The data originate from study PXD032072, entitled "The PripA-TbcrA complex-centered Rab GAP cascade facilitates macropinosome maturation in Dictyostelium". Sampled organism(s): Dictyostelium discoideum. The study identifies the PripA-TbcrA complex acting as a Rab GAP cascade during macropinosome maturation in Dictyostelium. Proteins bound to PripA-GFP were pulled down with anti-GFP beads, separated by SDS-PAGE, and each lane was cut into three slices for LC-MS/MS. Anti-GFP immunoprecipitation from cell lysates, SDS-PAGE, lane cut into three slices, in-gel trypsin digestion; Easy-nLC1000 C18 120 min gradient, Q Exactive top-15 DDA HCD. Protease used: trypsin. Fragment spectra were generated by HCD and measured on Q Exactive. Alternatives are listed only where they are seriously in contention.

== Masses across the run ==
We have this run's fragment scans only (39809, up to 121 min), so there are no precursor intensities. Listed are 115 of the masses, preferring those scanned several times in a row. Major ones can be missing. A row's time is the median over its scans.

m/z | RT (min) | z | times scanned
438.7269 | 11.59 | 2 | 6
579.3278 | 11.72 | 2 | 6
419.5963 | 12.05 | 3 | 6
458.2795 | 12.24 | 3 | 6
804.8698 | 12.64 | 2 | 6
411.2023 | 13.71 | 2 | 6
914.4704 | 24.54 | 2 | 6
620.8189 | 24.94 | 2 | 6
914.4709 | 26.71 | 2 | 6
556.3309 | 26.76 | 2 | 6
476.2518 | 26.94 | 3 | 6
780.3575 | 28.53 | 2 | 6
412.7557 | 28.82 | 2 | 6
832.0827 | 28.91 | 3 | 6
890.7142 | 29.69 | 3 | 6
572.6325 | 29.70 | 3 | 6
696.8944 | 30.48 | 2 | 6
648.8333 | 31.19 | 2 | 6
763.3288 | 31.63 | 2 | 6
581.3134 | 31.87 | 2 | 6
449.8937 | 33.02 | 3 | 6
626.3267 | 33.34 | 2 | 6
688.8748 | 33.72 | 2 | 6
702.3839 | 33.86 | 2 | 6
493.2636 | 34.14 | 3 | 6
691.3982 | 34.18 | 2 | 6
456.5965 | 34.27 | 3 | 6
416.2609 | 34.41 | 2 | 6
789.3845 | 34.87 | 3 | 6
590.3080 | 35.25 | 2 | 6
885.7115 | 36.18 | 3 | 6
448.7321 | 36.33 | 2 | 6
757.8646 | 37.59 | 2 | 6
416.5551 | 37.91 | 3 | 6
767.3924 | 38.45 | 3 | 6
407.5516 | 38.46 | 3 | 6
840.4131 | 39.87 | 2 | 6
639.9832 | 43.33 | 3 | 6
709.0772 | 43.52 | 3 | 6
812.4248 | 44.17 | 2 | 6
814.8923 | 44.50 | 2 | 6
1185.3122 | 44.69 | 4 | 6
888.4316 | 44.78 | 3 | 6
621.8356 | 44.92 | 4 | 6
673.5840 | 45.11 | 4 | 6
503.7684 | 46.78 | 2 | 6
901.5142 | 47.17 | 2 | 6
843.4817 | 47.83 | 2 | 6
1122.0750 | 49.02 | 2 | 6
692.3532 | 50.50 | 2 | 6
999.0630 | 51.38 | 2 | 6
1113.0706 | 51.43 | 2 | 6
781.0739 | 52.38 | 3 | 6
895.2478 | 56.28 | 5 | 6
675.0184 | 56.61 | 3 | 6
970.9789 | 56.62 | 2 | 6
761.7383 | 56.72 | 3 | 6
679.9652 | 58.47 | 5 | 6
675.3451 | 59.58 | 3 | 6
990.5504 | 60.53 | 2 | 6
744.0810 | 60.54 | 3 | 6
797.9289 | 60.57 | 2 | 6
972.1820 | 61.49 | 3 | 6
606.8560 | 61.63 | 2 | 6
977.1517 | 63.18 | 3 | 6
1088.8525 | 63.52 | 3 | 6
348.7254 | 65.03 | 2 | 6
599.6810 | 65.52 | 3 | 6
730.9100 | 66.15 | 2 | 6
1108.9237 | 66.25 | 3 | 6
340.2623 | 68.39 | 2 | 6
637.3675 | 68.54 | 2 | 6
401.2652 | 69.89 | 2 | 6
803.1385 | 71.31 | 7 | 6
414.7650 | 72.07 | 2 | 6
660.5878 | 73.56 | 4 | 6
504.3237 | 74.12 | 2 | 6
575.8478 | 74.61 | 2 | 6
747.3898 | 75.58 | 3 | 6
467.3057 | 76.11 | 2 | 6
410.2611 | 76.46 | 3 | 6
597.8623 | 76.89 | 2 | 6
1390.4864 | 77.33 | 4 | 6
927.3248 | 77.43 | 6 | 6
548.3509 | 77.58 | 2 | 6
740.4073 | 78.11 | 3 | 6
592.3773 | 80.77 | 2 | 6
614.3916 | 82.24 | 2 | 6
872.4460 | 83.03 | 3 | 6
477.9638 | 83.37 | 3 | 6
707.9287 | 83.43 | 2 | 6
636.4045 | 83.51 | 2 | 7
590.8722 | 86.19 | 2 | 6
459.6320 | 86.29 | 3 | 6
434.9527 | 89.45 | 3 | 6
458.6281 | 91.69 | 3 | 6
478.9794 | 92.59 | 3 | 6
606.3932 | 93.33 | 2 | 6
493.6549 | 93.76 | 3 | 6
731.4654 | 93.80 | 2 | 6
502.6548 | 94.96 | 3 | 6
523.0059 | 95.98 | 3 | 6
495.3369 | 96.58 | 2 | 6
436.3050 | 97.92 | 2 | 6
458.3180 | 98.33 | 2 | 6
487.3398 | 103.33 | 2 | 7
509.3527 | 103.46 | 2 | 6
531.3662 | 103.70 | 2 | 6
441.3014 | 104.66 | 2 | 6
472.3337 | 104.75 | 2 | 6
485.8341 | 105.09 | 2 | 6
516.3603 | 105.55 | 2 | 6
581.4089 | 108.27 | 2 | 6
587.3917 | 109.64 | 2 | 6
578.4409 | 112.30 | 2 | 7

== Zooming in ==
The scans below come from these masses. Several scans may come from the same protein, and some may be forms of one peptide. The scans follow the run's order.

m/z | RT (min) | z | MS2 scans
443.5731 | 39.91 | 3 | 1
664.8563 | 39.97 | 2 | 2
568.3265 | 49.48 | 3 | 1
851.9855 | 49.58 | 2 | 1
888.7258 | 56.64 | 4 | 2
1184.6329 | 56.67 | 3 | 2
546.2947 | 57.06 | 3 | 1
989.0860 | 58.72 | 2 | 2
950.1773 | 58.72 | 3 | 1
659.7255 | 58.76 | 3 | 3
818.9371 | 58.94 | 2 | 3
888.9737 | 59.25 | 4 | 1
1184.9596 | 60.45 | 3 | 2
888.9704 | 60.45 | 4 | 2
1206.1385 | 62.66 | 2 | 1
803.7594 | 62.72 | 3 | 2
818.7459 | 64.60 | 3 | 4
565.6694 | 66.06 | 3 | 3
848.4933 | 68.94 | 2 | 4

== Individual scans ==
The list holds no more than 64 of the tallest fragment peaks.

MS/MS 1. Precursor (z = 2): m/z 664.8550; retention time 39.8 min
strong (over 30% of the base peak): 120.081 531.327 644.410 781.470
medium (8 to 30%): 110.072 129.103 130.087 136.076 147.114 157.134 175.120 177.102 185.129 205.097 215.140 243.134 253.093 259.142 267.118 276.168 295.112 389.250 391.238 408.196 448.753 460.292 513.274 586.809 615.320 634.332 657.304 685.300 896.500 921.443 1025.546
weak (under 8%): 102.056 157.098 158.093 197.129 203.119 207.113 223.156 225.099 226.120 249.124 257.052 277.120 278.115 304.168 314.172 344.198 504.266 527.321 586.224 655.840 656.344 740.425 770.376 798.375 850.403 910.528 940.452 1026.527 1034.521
Assignments: y1 +R = 175.120, y2 +T = 276.168, y3 +I = 389.250, y4 +A = 460.292, y5 +A = 531.327, y6 +I = 644.410, y7 +H = 781.470, y7++ = 391.238, y8 +D = 896.500, y8++ = 448.753, y9 +E = 1025.546, y9++ = 513.274, y10++ +F = 586.809, y11++ +G = 615.320, b2 +VG = 157.098, b3 +F = 304.168, b6 +EDH = 685.300, b7 +I = 798.375, b9 +AA = 940.452, y1-NH3 = 158.093, y2-NH3 = 259.142, y9-H2O++ = 504.266, a2 = 129.103, a6 = 657.304, p-H2O++ = 655.840, p-NH3++ = 656.344, internal IA-CO = 157.134, internal GF-CO = 177.102, internal IA = 185.129, internal IT-H2O = 197.129, internal GF = 205.097, internal IT = 215.140, internal DH-CO = 225.099, internal FE-CO = 249.124, internal DH = 253.093, internal FE = 277.120, imm(E) = 102.056, imm(H) = 110.072, imm(F) = 120.081
Likeliest peptide: VGFEDHIAAITR (confidence 99%)
From: V-type proton ATPase subunit B (vatB, Q76NU1)

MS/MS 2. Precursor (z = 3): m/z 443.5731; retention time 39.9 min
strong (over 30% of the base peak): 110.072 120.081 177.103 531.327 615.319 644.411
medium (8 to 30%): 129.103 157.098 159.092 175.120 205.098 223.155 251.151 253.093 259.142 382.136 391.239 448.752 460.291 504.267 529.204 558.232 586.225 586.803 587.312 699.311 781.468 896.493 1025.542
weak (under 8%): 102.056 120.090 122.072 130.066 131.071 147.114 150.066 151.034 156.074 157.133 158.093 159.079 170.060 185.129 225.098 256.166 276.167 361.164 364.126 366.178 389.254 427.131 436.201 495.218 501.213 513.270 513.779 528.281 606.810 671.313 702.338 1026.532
The same neutral mass as scan 1, in a different charge state and at about the same time. Recurring here: scan 1's y7, y7++, y8, y8++, y9, y9++, y10++ and y11++.
Assignments: y1 +R = 175.120, y2 +T = 276.167, y3 +I = 389.254, y4 +A = 460.291, y5 +A = 531.327, y6 +I = 644.411, y7 +H = 781.468, y7++ = 391.239, y8 +D = 896.493, y8++ = 448.752, y9 +E = 1025.542, y9++ = 513.270, y10++ +F = 586.803, y11++ +G = 615.319, b2 +VG = 157.098, y1-NH3 = 158.093, y2-NH3 = 259.142, y9-H2O++ = 504.267, y11-NH3++ = 606.810, a2 = 129.103, internal IA-CO = 157.133, internal GF-CO = 177.103, internal IA = 185.129, internal GF = 205.098, internal HI-CO = 223.155, internal DH-CO = 225.098, internal HI = 251.151, internal DH = 253.093, internal IAA = 256.166, internal EDH-H2O = 364.126, internal DHI = 366.178, internal EDH = 382.136, internal EDHI = 495.218, internal FEDH = 529.204, imm(E) = 102.056, imm(H) = 110.072, imm(F) = 120.081
Likeliest peptide: VGFEDHIAAITR (confidence 99%)
From: V-type proton ATPase subunit B (vatB, Q76NU1)

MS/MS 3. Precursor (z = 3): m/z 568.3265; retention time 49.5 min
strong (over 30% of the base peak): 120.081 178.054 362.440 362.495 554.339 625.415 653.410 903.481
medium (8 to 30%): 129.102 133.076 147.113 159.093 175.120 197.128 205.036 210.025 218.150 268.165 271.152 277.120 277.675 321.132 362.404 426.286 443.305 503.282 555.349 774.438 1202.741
Assignments: y1 +K = 147.113, y2 +A = 218.150, y5 +GID = 503.282, y8 +GTI = 774.438, y9 +E = 903.481, b4 = 426.286, b5 +Q = 554.339, b5++ = 277.675, b6 +V = 653.410, y1-H2O = 129.102, a6 = 625.415, internal FE = 277.120, imm(F) = 120.081
Likeliest peptide: RAVVQVFEGTIGIDAK (confidence 99%)
From: V-type proton ATPase subunit B (vatB, Q76NU1)

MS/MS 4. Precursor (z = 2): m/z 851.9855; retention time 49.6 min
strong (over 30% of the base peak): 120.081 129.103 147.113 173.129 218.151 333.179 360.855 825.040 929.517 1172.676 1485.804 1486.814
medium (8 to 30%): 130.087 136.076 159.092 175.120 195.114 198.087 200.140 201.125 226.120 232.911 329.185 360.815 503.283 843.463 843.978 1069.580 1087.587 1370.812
The same neutral mass as scan 3, at another charge and at about the same time. The peaks in common include scan 3's y1, y2 and y5.
Assignments: y1 +K = 147.113, y2 +A = 218.151, y3 +D = 333.179, y5 +GI = 503.283, b8 = 929.517, b10 +GT = 1087.587, b14 = 1485.804, y1-H2O = 129.103, y1-NH3 = 130.087, y2-H2O = 200.140, y2-NH3 = 201.125, b10-H2O = 1069.580, p-NH3++ = 843.463, internal GTIG = 329.185, imm(F) = 120.081, b14 isotope = 1486.814
Likeliest peptide: RAVVQVFEGTIGIDAK (confidence 90%)
From: V-type proton ATPase subunit B (vatB, Q76NU1)

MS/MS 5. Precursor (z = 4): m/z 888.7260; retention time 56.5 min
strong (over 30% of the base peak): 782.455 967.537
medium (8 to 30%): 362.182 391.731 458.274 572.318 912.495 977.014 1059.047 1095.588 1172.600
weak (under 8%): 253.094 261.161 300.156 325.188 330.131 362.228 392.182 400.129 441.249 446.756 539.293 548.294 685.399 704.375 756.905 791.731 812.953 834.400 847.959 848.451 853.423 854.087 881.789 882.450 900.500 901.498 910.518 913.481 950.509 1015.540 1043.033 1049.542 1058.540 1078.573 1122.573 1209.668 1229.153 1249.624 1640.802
Assignments: y4 = 458.274, y5 +N = 572.318, y6 +I = 685.399, y7 +P = 782.455, y7++ = 391.731, y8 +Q = 910.518, y9 +G = 967.537, y10 +Q = 1095.588, y10++ = 548.294, b2 +IF = 261.161, b7 = 704.375, b9 +PV = 900.500, b10 +D = 1015.540, b17++ = 847.959, b18++ +E = 912.495, b19++ +E = 977.014, b20++ +Y = 1058.540, b22++ +LD = 1172.600, b23++ +I = 1229.153, y4-NH3 = 441.249, y8-H2O++ = 446.756, y9-NH3 = 950.509, y10-NH3 = 1078.573, y10-H2O++ = 539.293, b20-H2O++ = 1049.542, internal PIN = 325.188, internal AEE = 330.131, internal YLD = 392.182, b9 isotope = 901.498, b20++ isotope = 1059.047
Likeliest peptide: IFNGSGKPVDKGPNVLAEEYLDIQGQPINPSVR (confidence 99%)
From: V-type proton ATPase subunit B (vatB, Q76NU1)

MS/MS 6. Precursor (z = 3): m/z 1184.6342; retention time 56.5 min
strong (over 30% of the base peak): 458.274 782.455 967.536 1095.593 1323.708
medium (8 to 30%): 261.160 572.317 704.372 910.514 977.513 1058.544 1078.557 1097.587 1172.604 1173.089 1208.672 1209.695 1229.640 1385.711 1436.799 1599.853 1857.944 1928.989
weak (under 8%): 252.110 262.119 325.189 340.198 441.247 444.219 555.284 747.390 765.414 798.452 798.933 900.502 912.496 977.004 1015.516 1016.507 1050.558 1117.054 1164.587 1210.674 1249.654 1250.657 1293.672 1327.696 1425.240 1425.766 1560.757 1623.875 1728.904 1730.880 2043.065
The same neutral mass as scan 5, in a different charge state and at about the same time. Shared peaks include scan 5's b20++, b22++, y4, y5, y7, y8, y9 and y10.
Assignments: y4 = 458.274, y5 +N = 572.317, y7 +PI = 782.455, y8 +Q = 910.514, y9 +G = 967.536, y10 +Q = 1095.593, y11 +I = 1208.672, y12 +D = 1323.708, y13 +L = 1436.799, y14 +Y = 1599.853, y15 +E = 1728.904, y16 +E = 1857.944, y17 +A = 1928.989, b2 +IF = 261.160, b7 = 704.372, b9 +PV = 900.502, b10 +D = 1015.516, b16 = 1623.875, b18++ +AE = 912.496, b19++ +E = 977.004, b20++ +Y = 1058.544, b22++ +LD = 1172.604, b26++ = 1385.711, y4-NH3 = 441.247, y5-NH3 = 555.284, y10-NH3 = 1078.557, b15-NH3++ = 747.390, b27-H2O++ = 1425.240, internal FN = 262.119, internal PIN = 325.189
Likeliest peptide: IFNGSGKPVDKGPNVLAEEYLDIQGQPINPSVR (confidence 99%)
From: V-type proton ATPase subunit B (vatB, Q76NU1)

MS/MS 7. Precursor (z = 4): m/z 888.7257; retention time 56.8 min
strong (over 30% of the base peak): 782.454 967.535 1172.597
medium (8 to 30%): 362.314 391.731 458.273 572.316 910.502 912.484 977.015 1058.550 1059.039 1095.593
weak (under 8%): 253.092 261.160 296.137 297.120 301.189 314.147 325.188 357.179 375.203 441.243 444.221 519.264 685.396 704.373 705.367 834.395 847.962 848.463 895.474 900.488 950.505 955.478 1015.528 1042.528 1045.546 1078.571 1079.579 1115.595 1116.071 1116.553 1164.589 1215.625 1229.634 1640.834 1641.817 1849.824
Same precursor as scan 5 and at about the same time. The peaks in common include that scan's y4, y5, y6, y7, y7++, y8, y9 and y10.
Assignments: y4 = 458.273, y5 +N = 572.316, y6 +I = 685.396, y7 +P = 782.454, y7++ = 391.731, y8 +Q = 910.502, y9 +G = 967.535, y10 +Q = 1095.593, b2 +IF = 261.160, b3 +N = 375.203, b5 +GS = 519.264, b7 +GK = 704.373, b9 +PV = 900.488, b10 +D = 1015.528, b17++ = 847.962, b18++ +E = 912.484, b19++ +E = 977.015, b20++ +Y = 1058.550, b22++ +LD = 1172.597, y4-NH3 = 441.243, y9-NH3 = 950.505, y10-NH3 = 1078.571, internal QGQ = 314.147, internal PIN = 325.188, internal DIQ = 357.179, b17++ isotope = 848.463, y10-NH3 isotope = 1079.579
Likeliest peptide: IFNGSGKPVDKGPNVLAEEYLDIQGQPINPSVR (confidence 99%)
From: V-type proton ATPase subunit B (vatB, Q76NU1)

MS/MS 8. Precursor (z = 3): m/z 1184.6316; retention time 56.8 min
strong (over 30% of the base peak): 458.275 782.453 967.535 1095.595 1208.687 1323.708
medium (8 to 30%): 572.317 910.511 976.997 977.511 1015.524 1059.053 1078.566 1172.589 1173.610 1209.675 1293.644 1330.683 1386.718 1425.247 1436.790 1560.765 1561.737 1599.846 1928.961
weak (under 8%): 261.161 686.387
Same neutral mass as scan 7, in a different charge state and at about the same time. Recurring here: that scan's b10, b22++, y4, y5, y7, y8, y9 and y10.
Assignments: y4 = 458.275, y5 +N = 572.317, y7 +PI = 782.453, y8 +Q = 910.511, y9 +G = 967.535, y10 +Q = 1095.595, y11 +I = 1208.687, y12 +D = 1323.708, y13 +L = 1436.790, y14 +Y = 1599.846, y17 +AEE = 1928.961, b2 +IF = 261.161, b10 = 1015.524, b22++ = 1172.589, y10-NH3 = 1078.566, b27-H2O++ = 1425.247
Likeliest peptide: IFNGSGKPVDKGPNVLAEEYLDIQGQPINPSVR (confidence 90%)
From: V-type proton ATPase subunit B (vatB, Q76NU1)

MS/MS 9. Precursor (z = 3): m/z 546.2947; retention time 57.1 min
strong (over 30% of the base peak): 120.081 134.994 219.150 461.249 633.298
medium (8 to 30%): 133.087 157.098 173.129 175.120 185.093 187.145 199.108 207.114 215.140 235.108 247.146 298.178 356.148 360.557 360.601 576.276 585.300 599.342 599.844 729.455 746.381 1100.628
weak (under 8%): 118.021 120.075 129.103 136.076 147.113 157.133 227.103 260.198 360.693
Assignments: y1 +R = 175.120, y4 +GTQ = 461.249, y5 +D = 576.276, y6 +G = 633.298, y7 +L = 746.381, b2 +FS = 235.108, a2 = 207.114, internal TL-CO = 187.145, internal TL = 215.140, imm(F) = 120.081
Likeliest peptide: FSEIVTLTLGDGTQR (confidence 90%)
From: V-type proton ATPase subunit B (vatB, Q76NU1)

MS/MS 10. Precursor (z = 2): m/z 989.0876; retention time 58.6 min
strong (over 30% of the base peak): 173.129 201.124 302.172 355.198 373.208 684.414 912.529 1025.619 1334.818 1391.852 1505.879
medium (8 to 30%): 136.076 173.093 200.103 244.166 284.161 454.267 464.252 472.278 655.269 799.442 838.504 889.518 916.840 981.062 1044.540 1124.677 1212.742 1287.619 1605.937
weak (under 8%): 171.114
Assignments: y2 +PK = 244.166, y6 = 684.414, y7 +D = 799.442, y8 +L = 912.529, y9 +I = 1025.619, y10 +V = 1124.677, y12 +PL = 1334.818, y13 +G = 1391.852, y14 +N = 1505.879, y16++ +AV = 838.504, b2 +TV = 201.124, b3 +T = 302.172, b4 +A = 373.208, b5 +V = 472.278, b3-H2O = 284.161, b4-H2O = 355.198, b5-H2O = 454.267, a2 = 173.129, internal AV = 171.114, internal TA = 173.093
Likeliest peptide: TVTAVNGPLVILDNIRGPK (confidence 99%)
From: V-type proton ATPase subunit B (vatB, Q76NU1)

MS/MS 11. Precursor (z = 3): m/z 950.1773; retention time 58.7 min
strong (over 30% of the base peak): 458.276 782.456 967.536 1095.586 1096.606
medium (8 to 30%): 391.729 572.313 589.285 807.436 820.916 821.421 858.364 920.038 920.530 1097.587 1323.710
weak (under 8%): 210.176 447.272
Relative to scan 8, this peptide measures about 703.36 Da lighter. Shared peaks include scan 8's y4, y5, y7, y9, y10 and y12. Shifted by that mass, divided by the ion's charge: scan 8's b22++ to 820.916 (b15++ here).
Assignments: y4 = 458.276, y5 +N = 572.313, y7 +PI = 782.456, y7++ = 391.729, y9 +GQ = 967.536, y10 +Q = 1095.586, y12 +DI = 1323.710, b8 = 807.436, b9 +L = 920.530, b15++ = 820.916, b15++ isotope = 821.421
Likeliest peptide: PVDKGPNVLAEEYLDIQGQPINPSVR (confidence 90%)
From: V-type proton ATPase subunit B (vatB, Q76NU1)

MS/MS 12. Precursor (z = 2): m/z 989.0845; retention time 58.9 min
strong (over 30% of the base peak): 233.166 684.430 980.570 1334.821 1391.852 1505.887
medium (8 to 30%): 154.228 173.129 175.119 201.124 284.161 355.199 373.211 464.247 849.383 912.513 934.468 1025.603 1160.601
Same precursor as scan 10 and at about the same time. Shared peaks include scan 10's b2, b4, y9, y12, y13 and y14.
Assignments: y9 = 1025.603, y12 +PLV = 1334.821, y13 +G = 1391.852, y14 +N = 1505.887, b2 +TV = 201.124, b4 +TA = 373.211, b3-H2O = 284.161, b4-H2O = 355.199, a2 = 173.129, p-NH3++ = 980.570
Likeliest peptide: TVTAVNGPLVILDNIRGPK (confidence 90%)
From: V-type proton ATPase subunit B (vatB, Q76NU1)

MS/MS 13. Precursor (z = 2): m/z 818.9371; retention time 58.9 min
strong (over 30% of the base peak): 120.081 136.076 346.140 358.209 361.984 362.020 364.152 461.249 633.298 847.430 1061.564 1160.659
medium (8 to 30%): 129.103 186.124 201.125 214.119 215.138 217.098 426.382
Assignments: y4 = 461.249, y6 +GD = 633.298, y8 +TL = 847.430, y10 +TL = 1061.564, b3 +FSE = 364.152, b2-H2O = 217.098, b3-H2O = 346.140, internal VT = 201.125, internal TL = 215.138, imm(F) = 120.081
Likeliest peptide: FSEIVTLTLGDGTQR (confidence 90%)
From: V-type proton ATPase subunit B (vatB, Q76NU1)

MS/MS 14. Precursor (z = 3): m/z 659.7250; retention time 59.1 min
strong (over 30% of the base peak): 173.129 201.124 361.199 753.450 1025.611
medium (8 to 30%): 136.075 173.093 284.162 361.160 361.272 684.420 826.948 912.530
Same neutral mass as scan 10, in a different charge state. Shared peaks include that scan's b2, y6, y8 and y9.
Assignments: y6 = 684.420, y8 +LD = 912.530, y9 +I = 1025.611, y14++ = 753.450, b2 +TV = 201.124, b3-H2O = 284.162, a2 = 173.129, internal TA = 173.093
Likeliest peptide: TVTAVNGPLVILDNIRGPK (confidence 90%)
From: V-type proton ATPase subunit B (vatB, Q76NU1)

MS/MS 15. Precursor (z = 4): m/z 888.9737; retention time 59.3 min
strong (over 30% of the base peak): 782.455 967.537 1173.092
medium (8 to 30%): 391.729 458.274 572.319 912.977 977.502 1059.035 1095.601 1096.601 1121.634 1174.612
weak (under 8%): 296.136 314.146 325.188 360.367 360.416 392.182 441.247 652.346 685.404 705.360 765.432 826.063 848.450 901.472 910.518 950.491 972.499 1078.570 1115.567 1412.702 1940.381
Against scan 6, this peptide measures about 0.98 Da heavier. Shared peaks include that scan's y4, y5, y7, y8, y9 and y10. Shifted by that mass, divided by the ion's charge: that scan's b7 to 705.360, b9 to 901.472, b18++ to 912.977, b19++ to 977.502, b20++ to 1059.035.
Assignments: y4 = 458.274, y5 +N = 572.319, y6 +I = 685.404, y7 +P = 782.455, y7++ = 391.729, y8 +Q = 910.518, y9 +G = 967.537, y10 +Q = 1095.601, b7 = 705.360, b9 +PV = 901.472, b14 = 1412.702, b17++ +VLA = 848.450, b18++ +E = 912.977, b19++ +E = 977.502, b20++ +Y = 1059.035, b21++ +L = 1115.567, b22++ +D = 1173.092, y4-NH3 = 441.247, y7-NH3 = 765.432, y9-NH3 = 950.491, y10-NH3 = 1078.570, internal QGQ = 314.146, internal PIN = 325.188, internal YLD = 392.182, y10 isotope = 1096.601
Likeliest peptide: IFN(+0.98)GSGKPVDKGPNVLAEEYLDIQGQPINPSVR (confidence 90%)
From: V-type proton ATPase subunit B (vatB, Q76NU1)

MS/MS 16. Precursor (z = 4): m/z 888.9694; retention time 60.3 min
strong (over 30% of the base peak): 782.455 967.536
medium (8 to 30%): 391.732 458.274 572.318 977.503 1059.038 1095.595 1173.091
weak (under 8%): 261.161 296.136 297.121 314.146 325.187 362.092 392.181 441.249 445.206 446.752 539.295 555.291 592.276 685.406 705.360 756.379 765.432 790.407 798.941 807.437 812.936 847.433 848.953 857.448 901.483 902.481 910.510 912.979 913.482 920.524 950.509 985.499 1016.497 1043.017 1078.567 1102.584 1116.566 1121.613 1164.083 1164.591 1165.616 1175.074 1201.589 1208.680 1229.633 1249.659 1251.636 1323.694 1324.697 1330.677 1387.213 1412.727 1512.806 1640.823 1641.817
The same precursor as scan 15. Shared peaks include that scan's y4, y5, y6, y7, y7++, y8, y9 and y10.
Assignments: y4 = 458.274, y5 +N = 572.318, y6 +I = 685.406, y7 +P = 782.455, y7++ = 391.732, y8 +Q = 910.510, y9 +G = 967.536, y10 +Q = 1095.595, y11 +I = 1208.680, b2 +IF = 261.161, b7 = 705.360, b9 +PV = 901.483, b14 = 1412.727, b16++ +VL = 812.936, b18++ +AE = 912.979, b19++ +E = 977.503, b20++ +Y = 1059.038, b22++ +LD = 1173.091, b23++ +I = 1229.633, y4-NH3 = 441.249, y5-NH3 = 555.291, y7-NH3 = 765.432, y8-H2O++ = 446.752, y9-NH3 = 950.509, y10-NH3 = 1078.567, y10-H2O++ = 539.295, b22-H2O++ = 1164.083, internal QGQ = 314.146, internal PIN = 325.187, internal YLD = 392.181, b9 isotope = 902.481, b18++ isotope = 913.482, b22-H2O++ isotope = 1164.591
Likeliest peptide: IFN(+0.98)GSGKPVDKGPNVLAEEYLDIQGQPINPSVR (confidence 90%)
From: V-type proton ATPase subunit B (vatB, Q76NU1)

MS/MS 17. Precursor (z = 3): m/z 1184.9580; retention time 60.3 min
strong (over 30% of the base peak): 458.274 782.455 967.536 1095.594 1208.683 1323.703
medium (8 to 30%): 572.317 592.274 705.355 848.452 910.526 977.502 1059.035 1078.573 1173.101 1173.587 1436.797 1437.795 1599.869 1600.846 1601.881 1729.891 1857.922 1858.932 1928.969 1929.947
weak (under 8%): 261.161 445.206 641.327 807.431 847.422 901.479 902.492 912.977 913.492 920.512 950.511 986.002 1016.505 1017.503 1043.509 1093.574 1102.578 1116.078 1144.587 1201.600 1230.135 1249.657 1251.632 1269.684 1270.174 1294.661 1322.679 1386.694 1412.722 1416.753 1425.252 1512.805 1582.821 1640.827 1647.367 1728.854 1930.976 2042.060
The same neutral mass as scan 16, in a different charge state and at about the same time. The peaks in common include scan 16's b22++, y4, y5, y7, y8, y9, y10 and y11.
Assignments: y4 = 458.274, y5 +N = 572.317, y7 +PI = 782.455, y8 +Q = 910.526, y9 +G = 967.536, y10 +Q = 1095.594, y11 +I = 1208.683, y12 +D = 1323.703, y13 +L = 1436.797, y14 +Y = 1599.869, y16 +EE = 1857.922, y17 +A = 1928.969, y18 +L = 2042.060, b2 +IF = 261.161, b7 = 705.355, b9 +PV = 901.479, b10 +D = 1016.505, b11 +K = 1144.587, b14 +GPN = 1412.722, b17++ +VLA = 848.452, b18++ +E = 912.977, b19++ +E = 977.502, b20++ +Y = 1059.035, b22++ +LD = 1173.101, y9-NH3 = 950.511, y10-NH3 = 1078.573, y14-NH3 = 1582.821, b13-NH3++ = 641.327, b10 isotope = 1017.503, y13 isotope = 1437.795, y16 isotope = 1858.932
Likeliest peptide: IFN(+0.98)GSGKPVDKGPNVLAEEYLDIQGQPINPSVR (confidence 90%)
From: V-type proton ATPase subunit B (vatB, Q76NU1)

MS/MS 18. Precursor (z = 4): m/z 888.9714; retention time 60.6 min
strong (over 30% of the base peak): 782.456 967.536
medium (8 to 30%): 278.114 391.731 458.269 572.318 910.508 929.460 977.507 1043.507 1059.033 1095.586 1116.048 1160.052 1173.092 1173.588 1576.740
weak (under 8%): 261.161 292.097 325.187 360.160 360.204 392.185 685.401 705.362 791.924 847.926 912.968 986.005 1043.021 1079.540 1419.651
Same neutral mass as scan 17, in a different charge state and at about the same time. The peaks in common include that scan's b20++, b22++, y4, y5, y7, y8, y9 and y10.
Assignments: y4 = 458.269, y5 +N = 572.318, y6 +I = 685.401, y7 +P = 782.456, y7++ = 391.731, y8 +Q = 910.508, y9 +G = 967.536, y10 +Q = 1095.586, y16++ = 929.460, b2 +IF = 261.161, b7 = 705.362, b18++ = 912.968, b19++ +E = 977.507, b20++ +Y = 1059.033, b22++ +LD = 1173.092, y14-NH3++ = 791.924, internal PIN = 325.187, internal YLD = 392.185, b22++ isotope = 1173.588
Likeliest peptide: IFN(+0.98)GSGKPVDKGPNVLAEEYLDIQGQPINPSVR (confidence 85%); other (confidence 15%)
From: V-type proton ATPase subunit B (vatB, Q76NU1)

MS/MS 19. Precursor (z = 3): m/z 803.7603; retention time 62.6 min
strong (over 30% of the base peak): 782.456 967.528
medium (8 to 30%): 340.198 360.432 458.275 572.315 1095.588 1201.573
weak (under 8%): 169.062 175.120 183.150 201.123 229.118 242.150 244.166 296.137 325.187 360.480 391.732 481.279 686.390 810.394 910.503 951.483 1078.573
Against scan 11, the neutral mass is about 439.25 Da lighter. The peaks in common include that scan's y4, y5, y7, y7++, y9 and y10. Shifted by that mass: that scan's b9 to 481.279 (b5 here).
Assignments: y1 +R = 175.120, y4 +PSV = 458.275, y5 +N = 572.315, y7 +PI = 782.456, y7++ = 391.732, y8 +Q = 910.503, y9 +G = 967.528, y10 +Q = 1095.588, b5 = 481.279, b8 +AEE = 810.394, b11 +YLD = 1201.573, y10-NH3 = 1078.573, internal LD-CO = 201.123, internal LD = 229.118, internal IQ = 242.150, internal PIN = 325.187
Likeliest peptide: GPNVLAEEYLDIQGQPINPSVR (confidence 90%)
From: V-type proton ATPase subunit B (vatB, Q76NU1)

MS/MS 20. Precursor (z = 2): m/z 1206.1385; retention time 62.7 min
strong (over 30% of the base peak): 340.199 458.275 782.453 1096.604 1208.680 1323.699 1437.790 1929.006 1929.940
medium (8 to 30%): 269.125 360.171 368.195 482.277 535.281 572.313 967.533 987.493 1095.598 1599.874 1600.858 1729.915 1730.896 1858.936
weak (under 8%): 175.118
Assignments: y1 +R = 175.118, y4 +PSV = 458.275, y5 +N = 572.313, y7 +PI = 782.453, y9 +GQ = 967.533, y10 +Q = 1095.598, y11 +I = 1208.680, y12 +D = 1323.699, y14 +YL = 1599.874, y17 +AEE = 1929.006, b3 +GPN = 269.125, b4 +V = 368.195, b6-NH3 = 535.281, a4 = 340.199, y10 isotope = 1096.604
Likeliest peptide: GPNVLAEEYLDIQGQPINPSVR picked at isotope +2 (confidence 99%)
From: V-type proton ATPase subunit B (vatB, Q76NU1)

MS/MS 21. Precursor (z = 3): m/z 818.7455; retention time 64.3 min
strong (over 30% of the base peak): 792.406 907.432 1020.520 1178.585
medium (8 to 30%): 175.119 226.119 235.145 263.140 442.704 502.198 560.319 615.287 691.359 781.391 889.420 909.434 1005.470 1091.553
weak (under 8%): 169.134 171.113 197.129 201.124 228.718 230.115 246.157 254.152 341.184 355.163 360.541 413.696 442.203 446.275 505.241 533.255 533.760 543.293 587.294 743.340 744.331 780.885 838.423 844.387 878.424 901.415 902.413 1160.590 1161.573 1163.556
Assignments: y1 +R = 175.119, y2 +A = 246.157, y4 +SI = 446.275, y5 +N = 560.319, y6 +M = 691.359, y7 +T = 792.406, y8 +D = 907.432, y9 +I = 1020.520, y10 +A = 1091.553, y11 +S = 1178.585, b2 +VY = 263.140, b8 = 1005.470, b10 +TG = 1163.556, y5-NH3 = 543.293, y8-H2O = 889.420, y11-H2O = 1160.590, y11-NH3 = 1161.573, y15-NH3++ = 780.885, a2 = 235.145, internal GI = 171.113, internal IS = 201.124, internal PQ = 226.119, internal QT = 230.115, internal PQE = 355.163, internal PQEM(+15.99) = 502.198, internal PQEM(+15.99)I = 615.287, internal PQEM(+15.99)IQ = 743.340
Likeliest peptide: VYPQEM(+15.99)IQTGISAIDTMNSIAR (confidence 99%)
From: V-type proton ATPase subunit B (vatB, Q76NU1)

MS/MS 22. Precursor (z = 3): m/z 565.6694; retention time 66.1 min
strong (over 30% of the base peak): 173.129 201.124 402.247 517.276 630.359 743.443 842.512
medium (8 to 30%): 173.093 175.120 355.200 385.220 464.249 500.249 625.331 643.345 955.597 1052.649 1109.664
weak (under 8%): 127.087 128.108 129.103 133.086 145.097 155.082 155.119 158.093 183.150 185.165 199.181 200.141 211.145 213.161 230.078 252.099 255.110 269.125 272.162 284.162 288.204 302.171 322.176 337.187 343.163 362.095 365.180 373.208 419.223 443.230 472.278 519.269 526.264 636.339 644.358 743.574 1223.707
Relative to scan 14, this peptide measures about 282.17 Da lighter. Shared peaks include that scan's b2. Moved by the same mass: scan 14's y6 to 402.247 (y3 here), y8 to 630.359 (y5 here), y9 to 743.443 (y6 here).
Assignments: y1 +R = 175.120, y2 +I = 288.204, y3 +N = 402.247, y4 +D = 517.276, y5 +L = 630.359, y6 +I = 743.443, y7 +V = 842.512, y8 +L = 955.597, y9 +P = 1052.649, y10 +G = 1109.664, y11 +N = 1223.707, b2 +TV = 201.124, b3 +T = 302.171, b4 +A = 373.208, b5 +V = 472.278, b7 +NG = 643.345, y1-NH3 = 158.093, y3-NH3 = 385.220, y4-NH3 = 500.249, b3-H2O = 284.162, b4-H2O = 355.200, b7-H2O = 625.331, a2 = 173.129, internal GP-CO = 127.087, internal TA-CO = 145.097, internal GP = 155.082, internal TA = 173.093, internal PL-CO = 183.150, internal LV-CO = 185.165, internal PL = 211.145, internal LV = 213.161, internal DN = 230.078, internal NGP = 269.125, internal VTA = 272.162, internal LDN = 343.163
Likeliest peptide: TVTAVNGPLVILDNIR (confidence 99%)
From: V-type proton ATPase subunit B (vatB, Q76NU1)

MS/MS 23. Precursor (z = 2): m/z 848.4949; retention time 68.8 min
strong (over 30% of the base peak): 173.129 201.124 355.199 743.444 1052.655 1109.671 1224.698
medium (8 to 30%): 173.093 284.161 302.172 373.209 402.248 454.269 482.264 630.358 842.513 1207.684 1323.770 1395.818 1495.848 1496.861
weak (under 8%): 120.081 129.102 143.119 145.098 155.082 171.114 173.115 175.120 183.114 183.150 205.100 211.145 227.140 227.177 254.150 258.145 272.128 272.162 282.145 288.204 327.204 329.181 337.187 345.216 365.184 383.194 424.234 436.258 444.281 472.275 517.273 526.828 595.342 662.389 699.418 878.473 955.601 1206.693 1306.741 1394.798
Against scan 22, this peptide measures about 0.99 Da heavier. Recurring here: that scan's y3, y4, y5, y6, y7, y8, y9 and y10. Shifted by that mass: scan 22's y11 to 1224.698.
Assignments: y1 +R = 175.120, y2 +I = 288.204, y3 +N = 402.248, y4 +D = 517.273, y5 +L = 630.358, y6 +I = 743.444, y7 +V = 842.513, y8 +L = 955.601, y9 +P = 1052.655, y9++ = 526.828, y10 +G = 1109.671, y11 +N(+0.98) = 1224.698, y12 +V = 1323.770, y12++ = 662.389, y13 +A = 1394.798, y14 +T = 1495.848, b2 +TV = 201.124, b3 +T = 302.172, b4 +A = 373.209, b5 +V = 472.275, y11-H2O = 1206.693, y12-NH3 = 1306.741, b2-H2O = 183.114, b3-H2O = 284.161, b4-H2O = 355.199, b5-H2O = 454.269, a2 = 173.129, a4 = 345.216, a5 = 444.281, internal AV-CO = 143.119, internal TA-CO = 145.098, internal GP = 155.082, internal AV = 171.114, internal TA = 173.093, internal PL-CO = 183.150, internal PL = 211.145, internal IL = 227.177, internal VTA-H2O = 254.150, internal VTA = 272.162, internal N(+0.98)GPL = 383.194, y14 isotope = 1496.861
Likeliest peptide: TVTAVN(+0.98)GPLVILDNIR (confidence 99%)
From: V-type proton ATPase subunit B (vatB, Q76NU1)

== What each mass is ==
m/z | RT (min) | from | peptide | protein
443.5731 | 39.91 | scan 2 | VGFEDHIAAITR | vatB
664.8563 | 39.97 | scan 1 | VGFEDHIAAITR | vatB
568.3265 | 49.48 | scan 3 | RAVVQVFEGTIGIDAK | vatB
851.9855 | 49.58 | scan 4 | RAVVQVFEGTIGIDAK | vatB
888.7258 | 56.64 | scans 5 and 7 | IFNGSGKPVDKGPNVLAEEYLDIQGQPINPSVR | vatB
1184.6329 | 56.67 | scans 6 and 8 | IFNGSGKPVDKGPNVLAEEYLDIQGQPINPSVR | vatB
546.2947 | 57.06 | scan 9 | FSEIVTLTLGDGTQR | vatB
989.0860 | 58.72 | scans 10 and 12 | TVTAVNGPLVILDNIRGPK | vatB
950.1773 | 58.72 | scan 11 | PVDKGPNVLAEEYLDIQGQPINPSVR | vatB
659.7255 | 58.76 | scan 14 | TVTAVNGPLVILDNIRGPK | vatB
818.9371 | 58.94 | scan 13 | FSEIVTLTLGDGTQR | vatB
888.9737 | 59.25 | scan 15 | IFN(+0.98)GSGKPVDKGPNVLAEEYLDIQGQPINPSVR | vatB
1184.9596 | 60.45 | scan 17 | IFN(+0.98)GSGKPVDKGPNVLAEEYLDIQGQPINPSVR | vatB
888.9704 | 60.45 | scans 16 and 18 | IFN(+0.98)GSGKPVDKGPNVLAEEYLDIQGQPINPSVR | vatB
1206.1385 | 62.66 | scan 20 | GPNVLAEEYLDIQGQPINPSVR picked at isotope +2 | vatB
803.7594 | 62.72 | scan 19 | GPNVLAEEYLDIQGQPINPSVR | vatB
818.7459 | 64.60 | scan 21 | VYPQEM(+15.99)IQTGISAIDTMNSIAR | vatB
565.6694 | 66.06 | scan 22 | TVTAVNGPLVILDNIR | vatB
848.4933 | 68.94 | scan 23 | TVTAVN(+0.98)GPLVILDNIR | vatB

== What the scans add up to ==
- Scans 1, 2, 3, 4, 5, 6, 7, 8, 9, 10, 11, 12, 13, 14, 15, 16, 17, 18, 19, 20, 21, 22 and 23: 9 peptides of V-type proton ATPase subunit B (vatB, Q76NU1). These scans cover residues 2-13, 25-58, 69-84 and 107-161 of its 493 residues.